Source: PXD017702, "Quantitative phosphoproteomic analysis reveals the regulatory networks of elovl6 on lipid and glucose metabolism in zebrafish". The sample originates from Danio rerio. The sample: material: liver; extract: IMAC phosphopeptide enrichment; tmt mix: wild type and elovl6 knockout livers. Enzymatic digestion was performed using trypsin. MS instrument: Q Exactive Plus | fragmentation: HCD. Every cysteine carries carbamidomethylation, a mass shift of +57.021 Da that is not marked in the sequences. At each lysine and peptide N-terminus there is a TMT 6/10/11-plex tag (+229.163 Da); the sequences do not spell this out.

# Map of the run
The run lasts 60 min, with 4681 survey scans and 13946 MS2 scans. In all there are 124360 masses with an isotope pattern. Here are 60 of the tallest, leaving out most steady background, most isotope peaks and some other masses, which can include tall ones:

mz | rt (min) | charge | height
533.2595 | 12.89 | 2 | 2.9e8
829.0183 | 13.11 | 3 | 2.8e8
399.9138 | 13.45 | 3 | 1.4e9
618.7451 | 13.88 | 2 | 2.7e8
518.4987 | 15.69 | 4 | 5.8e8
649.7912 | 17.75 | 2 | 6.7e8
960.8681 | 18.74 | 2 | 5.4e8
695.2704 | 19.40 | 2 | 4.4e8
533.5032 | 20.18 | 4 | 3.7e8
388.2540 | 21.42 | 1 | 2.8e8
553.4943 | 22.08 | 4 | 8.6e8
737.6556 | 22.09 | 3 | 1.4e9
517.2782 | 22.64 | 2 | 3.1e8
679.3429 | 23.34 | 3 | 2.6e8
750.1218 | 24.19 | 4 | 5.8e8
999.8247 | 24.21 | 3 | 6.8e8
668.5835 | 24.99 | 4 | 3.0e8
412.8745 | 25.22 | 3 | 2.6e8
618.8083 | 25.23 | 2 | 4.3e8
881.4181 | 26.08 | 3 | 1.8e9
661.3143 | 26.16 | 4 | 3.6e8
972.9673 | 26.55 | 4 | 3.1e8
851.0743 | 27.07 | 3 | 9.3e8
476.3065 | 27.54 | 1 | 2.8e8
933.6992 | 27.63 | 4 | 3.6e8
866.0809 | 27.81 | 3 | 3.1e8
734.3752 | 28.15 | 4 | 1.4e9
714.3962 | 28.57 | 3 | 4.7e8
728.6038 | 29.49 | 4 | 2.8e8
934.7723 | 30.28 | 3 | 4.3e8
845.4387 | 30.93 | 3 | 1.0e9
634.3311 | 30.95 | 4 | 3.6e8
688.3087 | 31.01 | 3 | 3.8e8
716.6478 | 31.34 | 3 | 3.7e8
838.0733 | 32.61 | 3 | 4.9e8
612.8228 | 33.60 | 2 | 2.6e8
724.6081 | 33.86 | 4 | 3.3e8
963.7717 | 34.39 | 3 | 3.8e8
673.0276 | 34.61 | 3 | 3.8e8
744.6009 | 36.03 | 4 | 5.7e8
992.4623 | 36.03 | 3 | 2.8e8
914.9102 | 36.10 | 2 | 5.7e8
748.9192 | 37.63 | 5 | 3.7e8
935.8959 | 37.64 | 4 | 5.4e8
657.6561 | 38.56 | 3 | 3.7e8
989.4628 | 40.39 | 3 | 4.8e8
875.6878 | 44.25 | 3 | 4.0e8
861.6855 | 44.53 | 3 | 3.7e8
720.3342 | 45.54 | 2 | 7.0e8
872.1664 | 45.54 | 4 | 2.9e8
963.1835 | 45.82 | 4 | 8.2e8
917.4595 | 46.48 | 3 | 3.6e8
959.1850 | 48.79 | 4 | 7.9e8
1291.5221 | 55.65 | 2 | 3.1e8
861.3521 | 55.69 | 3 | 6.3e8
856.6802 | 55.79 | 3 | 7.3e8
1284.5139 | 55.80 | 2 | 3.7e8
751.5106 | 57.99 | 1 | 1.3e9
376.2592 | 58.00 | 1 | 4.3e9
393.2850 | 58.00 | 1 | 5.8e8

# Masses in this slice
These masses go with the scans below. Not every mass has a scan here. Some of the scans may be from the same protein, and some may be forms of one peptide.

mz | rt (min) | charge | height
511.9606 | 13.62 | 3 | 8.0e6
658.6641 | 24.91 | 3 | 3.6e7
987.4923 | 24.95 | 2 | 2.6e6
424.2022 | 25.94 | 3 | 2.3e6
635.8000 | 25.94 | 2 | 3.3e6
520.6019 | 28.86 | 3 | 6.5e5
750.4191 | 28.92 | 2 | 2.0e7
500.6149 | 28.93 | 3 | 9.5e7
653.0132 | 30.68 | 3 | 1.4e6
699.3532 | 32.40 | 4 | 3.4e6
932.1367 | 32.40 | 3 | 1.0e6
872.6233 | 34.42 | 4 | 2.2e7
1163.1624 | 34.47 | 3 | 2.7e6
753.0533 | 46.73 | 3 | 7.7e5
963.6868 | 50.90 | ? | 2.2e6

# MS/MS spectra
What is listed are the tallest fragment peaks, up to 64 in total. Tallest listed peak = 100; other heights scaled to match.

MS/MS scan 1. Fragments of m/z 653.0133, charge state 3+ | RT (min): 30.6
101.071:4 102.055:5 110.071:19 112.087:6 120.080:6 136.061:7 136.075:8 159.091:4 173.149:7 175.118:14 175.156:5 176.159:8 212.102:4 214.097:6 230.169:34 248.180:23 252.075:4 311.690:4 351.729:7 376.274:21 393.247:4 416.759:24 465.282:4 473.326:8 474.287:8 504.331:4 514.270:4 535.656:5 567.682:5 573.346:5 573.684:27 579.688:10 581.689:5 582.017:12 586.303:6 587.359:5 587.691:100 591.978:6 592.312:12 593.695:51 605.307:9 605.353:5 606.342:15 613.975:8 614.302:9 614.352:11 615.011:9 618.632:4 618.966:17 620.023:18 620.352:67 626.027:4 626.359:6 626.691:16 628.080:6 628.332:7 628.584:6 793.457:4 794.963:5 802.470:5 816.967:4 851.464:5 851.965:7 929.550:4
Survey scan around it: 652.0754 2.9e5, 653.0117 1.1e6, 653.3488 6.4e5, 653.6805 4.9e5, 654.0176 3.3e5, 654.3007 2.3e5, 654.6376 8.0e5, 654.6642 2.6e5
Best hit: S(ph)FKGS(ph)PLPRPPR
Confidence in the match: probable, 90%
Ions assigned: [(620.352, "parent-98(3+)"), (230.169, "tag ion"), (416.759, "y7(2+)"), (175.118, "y1"), (120.080, "immonium F"), (112.087, "immonium R-17"), (605.353, "y5-17"), (311.690, "y5(2+)"), (514.270, "b5-98(2+)")]

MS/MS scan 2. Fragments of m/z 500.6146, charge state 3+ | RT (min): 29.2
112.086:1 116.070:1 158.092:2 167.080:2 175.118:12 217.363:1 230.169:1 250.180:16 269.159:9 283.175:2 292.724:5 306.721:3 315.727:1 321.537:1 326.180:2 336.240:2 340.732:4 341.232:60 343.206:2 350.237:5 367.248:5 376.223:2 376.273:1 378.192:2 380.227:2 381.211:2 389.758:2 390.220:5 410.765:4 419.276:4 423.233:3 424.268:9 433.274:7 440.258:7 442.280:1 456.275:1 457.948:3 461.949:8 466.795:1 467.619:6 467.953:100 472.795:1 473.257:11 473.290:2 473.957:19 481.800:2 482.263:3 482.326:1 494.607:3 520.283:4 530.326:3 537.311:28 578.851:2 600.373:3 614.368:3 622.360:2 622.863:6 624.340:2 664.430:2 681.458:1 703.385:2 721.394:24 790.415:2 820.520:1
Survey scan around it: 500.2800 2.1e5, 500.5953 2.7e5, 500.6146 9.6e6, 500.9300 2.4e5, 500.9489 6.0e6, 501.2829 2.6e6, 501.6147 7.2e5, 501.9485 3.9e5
Best hit: LRLS(ph)PSPPPAR
Confidence in the match: confident, 99%
Ions assigned: [(467.953, "parent-98(3+)"), (341.232, "b4-98(2+)"), (537.311, "y5"), (721.394, "y7"), (250.180, "b2(2+)"), (175.118, "y1"), (473.257, "b6-18(2+)"), (269.159, "y5(2+)"), (440.258, "y4"), (433.274, "b6-98(2+)"), (390.220, "b4(2+)"), (520.283, "y5-17"), (614.368, "b10-98(2+)"), (306.721, "b3(2+)"), (482.263, "b6(2+)"), (494.607, "parent-18(3+)"), (423.233, "y4-17"), (530.326, "b8-98(2+)"), (481.800, "b7-98(2+)"), (389.758, "b5-98(2+)"), (703.385, "y7-18"), (624.340, "y6"), (343.206, "y3"), (578.851, "b9-98(2+)"), (158.092, "y1-17"), (790.415, "y8-98"), (381.211, "b4-18(2+)"), (326.180, "y3-17"), (681.458, "b4-98"), (112.086, "immonium R-17"), (482.326, "b2-17"), (230.169, "tag ion")]

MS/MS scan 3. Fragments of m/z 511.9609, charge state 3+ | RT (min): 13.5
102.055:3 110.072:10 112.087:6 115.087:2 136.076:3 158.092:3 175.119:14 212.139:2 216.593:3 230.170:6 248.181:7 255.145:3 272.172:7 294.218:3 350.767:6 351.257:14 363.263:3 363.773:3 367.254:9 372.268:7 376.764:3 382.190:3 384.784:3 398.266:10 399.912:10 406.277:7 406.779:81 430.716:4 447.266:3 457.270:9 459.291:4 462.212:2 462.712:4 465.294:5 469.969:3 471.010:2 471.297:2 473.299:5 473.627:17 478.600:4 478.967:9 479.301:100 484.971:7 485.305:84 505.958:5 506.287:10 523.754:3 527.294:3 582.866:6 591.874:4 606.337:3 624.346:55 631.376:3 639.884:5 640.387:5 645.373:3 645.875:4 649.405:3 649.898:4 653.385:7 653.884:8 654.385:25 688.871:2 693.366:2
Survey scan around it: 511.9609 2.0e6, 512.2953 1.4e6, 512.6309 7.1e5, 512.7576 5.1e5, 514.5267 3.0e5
Best hit: KRS(ph)PPASPR
Confidence in the match: confident, 99%
Ions assigned: [(479.301, "parent-98(3+)"), (406.779, "b3-98(2+)"), (624.346, "y6"), (175.119, "y1"), (506.287, "parent-17(3+)"), (372.268, "b2(2+)"), (272.172, "y2"), (230.170, "tag ion"), (582.866, "b7-98(2+)"), (112.087, "immonium R-17"), (505.958, "parent-18(3+)"), (255.145, "y2-17"), (606.337, "y6-18"), (158.092, "y1-17"), (294.218, "b1(2+)"), (527.294, "y5"), (363.263, "b2-18(2+)"), (693.366, "y7-98")]

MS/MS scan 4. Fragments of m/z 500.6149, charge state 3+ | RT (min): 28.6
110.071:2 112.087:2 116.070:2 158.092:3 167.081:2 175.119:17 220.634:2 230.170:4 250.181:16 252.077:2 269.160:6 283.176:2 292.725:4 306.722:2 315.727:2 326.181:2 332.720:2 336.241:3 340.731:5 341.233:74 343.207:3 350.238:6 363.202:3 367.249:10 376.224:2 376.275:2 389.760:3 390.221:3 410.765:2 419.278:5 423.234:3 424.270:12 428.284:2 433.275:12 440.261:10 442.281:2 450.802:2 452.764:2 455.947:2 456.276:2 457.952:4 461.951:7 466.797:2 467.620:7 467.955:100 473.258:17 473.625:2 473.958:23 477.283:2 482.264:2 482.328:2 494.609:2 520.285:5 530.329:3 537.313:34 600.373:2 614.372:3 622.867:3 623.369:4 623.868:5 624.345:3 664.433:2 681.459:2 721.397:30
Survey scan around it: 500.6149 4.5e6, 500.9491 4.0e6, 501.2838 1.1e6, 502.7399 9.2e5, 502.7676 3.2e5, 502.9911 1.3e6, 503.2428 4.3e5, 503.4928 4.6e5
Same precursor as scan 2. Recurring here: scan 2's b6(2+), y1, y3, y4, y5, y5(2+), y6 and y7.
Best hit: LRLS(ph)PSPPPAR
Confidence in the match: confident, 99%
Ions assigned: [(467.955, "parent-98(3+)"), (341.233, "b4-98(2+)"), (537.313, "y5"), (721.397, "y7"), (473.258, "b6-18(2+)"), (175.119, "y1"), (250.181, "b2(2+)"), (433.275, "b6-98(2+)"), (440.261, "y4"), (269.160, "y5(2+)"), (520.285, "y5-17"), (230.170, "tag ion"), (343.207, "y3"), (390.221, "b4(2+)"), (389.760, "b5-98(2+)"), (530.329, "b8-98(2+)"), (423.234, "y4-17"), (614.372, "b10-98(2+)"), (624.345, "y6"), (363.202, "internal-PPPA"), (158.092, "y1-17"), (494.609, "parent-18(3+)"), (681.459, "b4-98"), (482.328, "b2-17"), (112.087, "immonium R-17"), (482.264, "b6(2+)"), (326.181, "y3-17"), (306.722, "b3(2+)"), (220.634, "y4(2+)")]

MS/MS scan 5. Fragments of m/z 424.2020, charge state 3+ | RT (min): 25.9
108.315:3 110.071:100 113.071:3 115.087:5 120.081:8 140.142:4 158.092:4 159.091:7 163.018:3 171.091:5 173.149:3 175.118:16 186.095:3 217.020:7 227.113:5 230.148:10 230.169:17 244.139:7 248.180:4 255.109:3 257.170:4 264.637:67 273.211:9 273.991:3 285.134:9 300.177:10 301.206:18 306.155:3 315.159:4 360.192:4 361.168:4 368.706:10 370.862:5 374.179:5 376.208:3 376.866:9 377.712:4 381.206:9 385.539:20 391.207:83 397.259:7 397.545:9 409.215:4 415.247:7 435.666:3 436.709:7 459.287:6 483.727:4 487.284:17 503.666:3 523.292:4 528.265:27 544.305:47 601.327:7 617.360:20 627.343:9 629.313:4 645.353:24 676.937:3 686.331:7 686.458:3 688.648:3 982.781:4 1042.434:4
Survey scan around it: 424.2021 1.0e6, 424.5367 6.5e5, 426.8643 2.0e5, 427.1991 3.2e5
Best hit: AWGTHFS(ph)R
Confidence in the match: confident, 98%
Ions assigned: [(110.071, "immonium H"), (391.207, "y3-98"), (264.637, "y4-98(2+)"), (544.305, "b3"), (528.265, "y4-98"), (645.353, "b4"), (617.360, "a4"), (301.206, "b1"), (230.169, "tag ion"), (487.284, "b2"), (175.118, "y1"), (273.211, "a1"), (285.134, "internal-HF"), (627.343, "b4-18"), (120.081, "immonium F"), (436.709, "y7-98(2+)"), (159.091, "immonium W"), (686.331, "y6-98"), (244.139, "y2-98"), (459.287, "a2"), (315.159, "y5-98(2+)"), (158.092, "y1-17"), (629.313, "y5-98")]

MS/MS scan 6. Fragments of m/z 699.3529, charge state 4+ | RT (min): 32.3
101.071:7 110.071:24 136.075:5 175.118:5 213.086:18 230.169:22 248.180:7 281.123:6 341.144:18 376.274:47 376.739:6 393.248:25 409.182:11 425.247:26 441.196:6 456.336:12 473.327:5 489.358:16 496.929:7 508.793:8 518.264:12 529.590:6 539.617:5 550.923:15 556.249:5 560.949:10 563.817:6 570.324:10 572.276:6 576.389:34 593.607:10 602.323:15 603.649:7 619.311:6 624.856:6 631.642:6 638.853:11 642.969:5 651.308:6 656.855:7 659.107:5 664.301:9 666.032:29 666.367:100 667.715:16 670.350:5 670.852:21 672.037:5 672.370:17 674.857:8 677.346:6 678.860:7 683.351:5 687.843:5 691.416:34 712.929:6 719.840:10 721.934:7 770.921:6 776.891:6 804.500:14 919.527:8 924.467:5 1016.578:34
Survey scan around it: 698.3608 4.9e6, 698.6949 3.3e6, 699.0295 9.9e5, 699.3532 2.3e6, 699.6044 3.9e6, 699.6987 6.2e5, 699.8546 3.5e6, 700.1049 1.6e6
Best hit: KM(ox)N(deam)GS(ph)LDHPDQPDIDSIK
Confidence in the match: probable, 90%
Ions assigned: [(376.274, "y1"), (576.389, "y3"), (691.416, "y4"), (1016.578, "y7"), (425.247, "b3(2+)"), (110.071, "immonium H"), (230.169, "tag ion"), (670.852, "b8-98(2+)"), (213.086, "internal-PD"), (341.144, "internal-PDQ"), (489.358, "y2"), (550.923, "b10(3+)"), (602.323, "b7-98(2+)"), (804.500, "y5"), (593.607, "b11(3+)"), (719.840, "b8(2+)"), (664.301, "b13(3+)"), (919.527, "y6"), (508.793, "y7(2+)"), (674.857, "parent-98(4+)"), (678.860, "y10(2+)"), (101.071, "immonium Q"), (563.817, "y8-18(2+)"), (651.308, "b7(2+)"), (776.891, "b10-98(2+)"), (441.196, "internal-PDID"), (683.351, "parent-64(4+)"), (670.350, "y10-17(2+)"), (924.467, "y15-98(2+)")]

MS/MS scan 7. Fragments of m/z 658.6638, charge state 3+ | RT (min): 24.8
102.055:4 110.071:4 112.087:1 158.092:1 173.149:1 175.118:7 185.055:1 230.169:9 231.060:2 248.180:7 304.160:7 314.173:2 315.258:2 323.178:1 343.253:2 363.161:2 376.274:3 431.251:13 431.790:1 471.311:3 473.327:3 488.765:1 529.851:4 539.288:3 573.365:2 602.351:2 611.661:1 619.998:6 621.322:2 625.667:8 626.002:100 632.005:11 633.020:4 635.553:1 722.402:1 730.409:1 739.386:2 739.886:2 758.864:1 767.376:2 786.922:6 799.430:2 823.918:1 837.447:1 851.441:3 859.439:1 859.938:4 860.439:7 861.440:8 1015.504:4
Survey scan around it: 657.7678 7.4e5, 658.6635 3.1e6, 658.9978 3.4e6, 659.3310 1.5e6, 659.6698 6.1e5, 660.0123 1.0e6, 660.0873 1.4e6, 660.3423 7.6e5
Best hit: LQMQS(ph)TDAKEER
Confidence in the match: probable, 95%
Ions assigned: [(626.002, "parent-98(3+)"), (431.251, "y5(2+)"), (230.169, "tag ion"), (304.160, "y2"), (175.118, "y1"), (786.922, "b10-98(2+)"), (1015.504, "b7-98"), (102.055, "immonium E"), (851.441, "b11-98(2+)"), (539.288, "y7(2+)"), (471.311, "b2"), (602.351, "b3"), (343.253, "b1"), (799.430, "b5-98"), (767.376, "y11-98(2+)"), (315.258, "a1"), (112.087, "immonium R-17"), (730.409, "b4"), (722.402, "b9-98(2+)"), (158.092, "y1-17"), (488.765, "y6(2+)")]

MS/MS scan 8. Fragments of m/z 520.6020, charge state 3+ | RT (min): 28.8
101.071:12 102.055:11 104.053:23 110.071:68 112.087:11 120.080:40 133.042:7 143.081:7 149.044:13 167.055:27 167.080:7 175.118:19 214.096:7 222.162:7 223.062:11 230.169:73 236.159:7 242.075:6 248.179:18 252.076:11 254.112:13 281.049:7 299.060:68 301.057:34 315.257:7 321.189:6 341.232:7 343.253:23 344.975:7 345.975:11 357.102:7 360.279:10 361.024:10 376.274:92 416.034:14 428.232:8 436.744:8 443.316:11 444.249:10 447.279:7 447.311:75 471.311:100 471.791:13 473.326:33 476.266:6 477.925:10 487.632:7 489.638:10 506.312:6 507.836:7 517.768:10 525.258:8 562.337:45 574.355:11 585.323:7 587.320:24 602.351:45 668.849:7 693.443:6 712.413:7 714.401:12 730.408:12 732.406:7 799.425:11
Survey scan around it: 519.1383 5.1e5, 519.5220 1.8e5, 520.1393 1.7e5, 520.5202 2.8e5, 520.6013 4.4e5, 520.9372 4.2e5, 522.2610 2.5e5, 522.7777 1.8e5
Relative to scan 7, the neutral mass is about 414.19 Da lighter. The peaks in common include that scan's b1, b2, b3 and b4.
Best hit: LQMQS(ph)TDAK
Confidence in the match: probable, 90%
Other possibilities: LQMQST(ph)DAK (unlikely, 5%)
Ions assigned for the leading candidate: [(471.311, "b2"), (376.274, "y1"), (447.311, "y2"), (230.169, "tag ion"), (602.351, "b3"), (562.337, "y3"), (343.253, "b1"), (104.053, "immonium M"), (101.071, "immonium Q"), (730.408, "b4"), (799.425, "b5-98"), (443.316, "a2"), (574.355, "a3"), (732.406, "y5-98"), (585.323, "b3-17"), (315.257, "a1")]

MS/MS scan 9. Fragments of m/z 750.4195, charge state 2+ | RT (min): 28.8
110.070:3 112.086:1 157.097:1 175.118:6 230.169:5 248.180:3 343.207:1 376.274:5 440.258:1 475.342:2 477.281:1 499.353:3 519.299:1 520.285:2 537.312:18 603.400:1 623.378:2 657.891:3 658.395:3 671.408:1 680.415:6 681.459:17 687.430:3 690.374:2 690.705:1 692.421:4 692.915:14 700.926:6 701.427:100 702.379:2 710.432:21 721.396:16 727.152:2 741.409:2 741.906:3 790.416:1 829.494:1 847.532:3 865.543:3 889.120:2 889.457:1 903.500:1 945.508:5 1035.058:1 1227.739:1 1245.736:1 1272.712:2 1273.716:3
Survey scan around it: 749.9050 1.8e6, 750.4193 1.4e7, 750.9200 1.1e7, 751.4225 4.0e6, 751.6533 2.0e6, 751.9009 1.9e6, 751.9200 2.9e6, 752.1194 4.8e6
The same neutral mass as scan 4, in a different charge state and at about the same time. The peaks in common include scan 4's y1, y3, y4, y5 and y7.
Best hit: LRLS(ph)PSPPPAR
Confidence in the match: confident, 99%
Ions assigned: [(701.427, "parent-98(2+)"), (537.312, "y5"), (681.459, "b4-98"), (721.396, "y7"), (175.118, "y1"), (230.169, "tag ion"), (945.508, "b6-18"), (741.906, "parent-17(2+)"), (865.543, "b6-98"), (499.353, "b2"), (520.285, "y5-17"), (741.409, "parent-18(2+)"), (112.086, "immonium R-17"), (790.416, "y8-98"), (1227.739, "b10-98"), (343.207, "y3"), (903.500, "y9-98"), (440.258, "y4")]

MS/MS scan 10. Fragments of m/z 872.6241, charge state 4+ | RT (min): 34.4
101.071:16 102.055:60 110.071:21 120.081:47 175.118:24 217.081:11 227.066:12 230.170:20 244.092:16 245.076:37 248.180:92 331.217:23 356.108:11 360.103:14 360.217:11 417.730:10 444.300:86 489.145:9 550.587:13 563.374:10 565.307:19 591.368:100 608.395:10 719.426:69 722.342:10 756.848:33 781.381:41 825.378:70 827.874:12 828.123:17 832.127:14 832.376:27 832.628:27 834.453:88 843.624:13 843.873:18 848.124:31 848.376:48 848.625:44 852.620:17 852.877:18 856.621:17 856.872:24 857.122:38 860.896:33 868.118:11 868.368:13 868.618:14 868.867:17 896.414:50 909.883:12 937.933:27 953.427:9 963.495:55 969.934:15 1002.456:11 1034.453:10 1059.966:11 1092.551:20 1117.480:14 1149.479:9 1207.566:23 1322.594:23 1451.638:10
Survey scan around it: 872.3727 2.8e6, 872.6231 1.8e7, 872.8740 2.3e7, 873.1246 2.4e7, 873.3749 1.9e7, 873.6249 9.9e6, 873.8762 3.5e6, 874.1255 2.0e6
Best hit: TLFQDEEDDEMAAHS(ph)TCGDSEYNLRSR as its M+2 isotope
Confidence in the match: unlikely, 35%
Other possibilities: TLFQDEEDDEMAAHSTCGDS(ph)EYNLRSR as its M+2 isotope (unlikely, 25%); TLFQDEEDDEMAAHSTCGDSEYNLRS(ph)R as its M+2 isotope (unlikely, 15%); TLFQDEEDDEMAAHST(ph)CGDSEYNLRSR as its M+2 isotope (unlikely, 10%)
Ions assigned for the leading candidate: [(591.368, "b3"), (834.453, "b5"), (444.300, "b2"), (719.426, "b4"), (102.055, "immonium E"), (963.495, "b6"), (120.081, "immonium F"), (175.118, "y1"), (1322.594, "b9"), (1207.566, "b8"), (331.217, "b1"), (110.071, "immonium H"), (230.170, "tag ion"), (101.071, "immonium Q"), (360.103, "internal-EDD"), (1451.638, "b10"), (563.374, "a3"), (489.145, "internal-DEED")]

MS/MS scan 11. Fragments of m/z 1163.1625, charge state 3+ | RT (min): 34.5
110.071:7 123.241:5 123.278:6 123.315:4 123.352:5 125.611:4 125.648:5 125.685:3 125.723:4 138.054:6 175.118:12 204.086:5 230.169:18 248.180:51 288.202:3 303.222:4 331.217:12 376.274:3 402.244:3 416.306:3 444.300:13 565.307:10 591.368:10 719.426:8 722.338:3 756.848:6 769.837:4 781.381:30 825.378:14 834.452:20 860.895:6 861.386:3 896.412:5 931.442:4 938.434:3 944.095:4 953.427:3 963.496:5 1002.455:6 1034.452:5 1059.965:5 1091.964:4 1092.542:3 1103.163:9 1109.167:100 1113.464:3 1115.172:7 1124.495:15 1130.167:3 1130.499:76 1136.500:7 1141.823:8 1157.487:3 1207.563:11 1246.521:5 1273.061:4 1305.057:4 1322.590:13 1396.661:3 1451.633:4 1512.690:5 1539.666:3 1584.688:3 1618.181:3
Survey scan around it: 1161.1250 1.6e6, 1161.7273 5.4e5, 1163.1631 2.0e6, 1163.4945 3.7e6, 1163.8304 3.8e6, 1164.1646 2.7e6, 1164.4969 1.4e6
Best hit: TLFQDEEDDEMAAHSTCGDSEYNLRS(ph)R as its M+2 isotope
Confidence in the match: possible, 40%
Other possibilities: TLFQDEEDDEMAAHSTCGDS(ph)EYNLRSR as its M+2 isotope (unlikely, 25%); TLFQDEEDDEMAAHS(ph)TCGDSEYNLRSR as its M+2 isotope (unlikely, 15%); TLFQDEEDDEMAAHST(ph)CGDSEYNLRSR as its M+2 isotope (unlikely, 5%)
Ions assigned for the leading candidate: [(834.452, "b5"), (230.169, "tag ion"), (444.300, "b2"), (1322.590, "b9"), (175.118, "y1"), (331.217, "b1"), (1207.563, "b8"), (591.368, "b3"), (719.426, "b4"), (110.071, "immonium H"), (963.496, "b6"), (1451.633, "b10"), (303.222, "a1"), (1092.542, "b7"), (416.306, "a2")]

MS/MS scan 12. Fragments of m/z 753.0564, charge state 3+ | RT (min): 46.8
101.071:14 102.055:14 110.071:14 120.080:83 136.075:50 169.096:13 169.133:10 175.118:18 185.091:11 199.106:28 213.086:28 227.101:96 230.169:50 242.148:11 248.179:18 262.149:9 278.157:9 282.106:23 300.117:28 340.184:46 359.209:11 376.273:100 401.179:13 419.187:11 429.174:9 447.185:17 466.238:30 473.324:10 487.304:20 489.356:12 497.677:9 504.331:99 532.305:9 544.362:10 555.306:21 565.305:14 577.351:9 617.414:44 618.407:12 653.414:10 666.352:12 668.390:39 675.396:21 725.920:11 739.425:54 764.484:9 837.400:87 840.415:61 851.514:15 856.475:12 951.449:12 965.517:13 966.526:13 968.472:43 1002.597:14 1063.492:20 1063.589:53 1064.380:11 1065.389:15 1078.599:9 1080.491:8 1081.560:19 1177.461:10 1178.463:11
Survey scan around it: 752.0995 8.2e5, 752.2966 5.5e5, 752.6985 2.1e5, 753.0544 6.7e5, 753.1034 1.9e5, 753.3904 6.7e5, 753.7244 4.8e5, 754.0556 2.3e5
Best hit: QQS(ph)LAPELLQSSTVGFSR
Confidence in the match: confident, 99%
Ions assigned: [(837.400, "b5"), (120.080, "immonium F"), (840.415, "y8"), (739.425, "b5-98"), (230.169, "tag ion"), (340.184, "internal-PEL"), (968.472, "y9"), (668.390, "b4-98"), (466.238, "y4"), (555.306, "b3-98"), (1063.492, "b7"), (1081.560, "y10"), (175.118, "y1"), (101.071, "immonium Q"), (565.305, "y5"), (102.055, "immonium E"), (966.526, "b7-98 iso1"), (965.517, "b7-98"), (951.449, "y9-17"), (666.352, "y6"), (262.149, "y2"), (1078.599, "b8-98")]

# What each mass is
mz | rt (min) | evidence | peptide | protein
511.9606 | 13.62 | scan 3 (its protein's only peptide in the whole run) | KRS(ph)PPASPR | arhgef15b (rests on one peptide)
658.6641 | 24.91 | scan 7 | LQMQS(ph)TDAKEER | p33monox
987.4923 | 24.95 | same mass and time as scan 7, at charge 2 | LQMQS(ph)TDAKEER | p33monox
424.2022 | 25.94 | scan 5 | AWGTHFS(ph)R | mdm1
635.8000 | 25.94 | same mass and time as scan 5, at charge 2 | AWGTHFS(ph)R | mdm1
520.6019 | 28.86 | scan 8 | LQMQS(ph)TDAK (site uncertain) | p33monox
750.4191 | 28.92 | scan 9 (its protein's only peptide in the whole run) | LRLS(ph)PSPPPAR | lmna (rests on one peptide)
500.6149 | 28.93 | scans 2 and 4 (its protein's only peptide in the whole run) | LRLS(ph)PSPPPAR | lmna (rests on one peptide)
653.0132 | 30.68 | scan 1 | S(ph)FKGS(ph)PLPRPPR | mdm1
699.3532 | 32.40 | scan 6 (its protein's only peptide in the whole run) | KM(ox)N(deam)GS(ph)LDHPDQPDIDSIK | celf1 (or a close relative) (rests on one peptide)
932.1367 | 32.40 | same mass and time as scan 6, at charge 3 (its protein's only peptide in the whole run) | KM(ox)N(deam)GS(ph)LDHPDQPDIDSIK | celf1 (or a close relative) (rests on one peptide)
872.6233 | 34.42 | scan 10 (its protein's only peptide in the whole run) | TLFQDEEDDEMAAHS(ph)TCGDSEYNLRSR as its M+2 isotope (site uncertain) | lmna (rests on one peptide)
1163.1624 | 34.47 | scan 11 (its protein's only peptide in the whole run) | TLFQDEEDDEMAAHSTCGDSEYNLRS(ph)R as its M+2 isotope (site uncertain) | lmna (rests on one peptide)
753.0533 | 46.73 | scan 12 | QQS(ph)LAPELLQSSTVGFSR | tbc1d4
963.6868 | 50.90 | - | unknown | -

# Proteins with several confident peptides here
- Scans 1 and 5: 2 peptides of Nuclear protein MDM1 (mdm1, Q5RHU7). These scans cover residues 209-220 and 334-341 of its 656 residues.
- Scans 2, 4, 9, 10 and 11: 2 peptides of Lamin A (lmna, B3DKC5). These scans cover residues 384-394 and 564-590 of its 659 residues.
- Scans 7 and 8: 2 peptides of Putative monooxygenase p33MONOX (p33monox, A4QNZ7). These scans cover residues 154-165 of its 317 residues.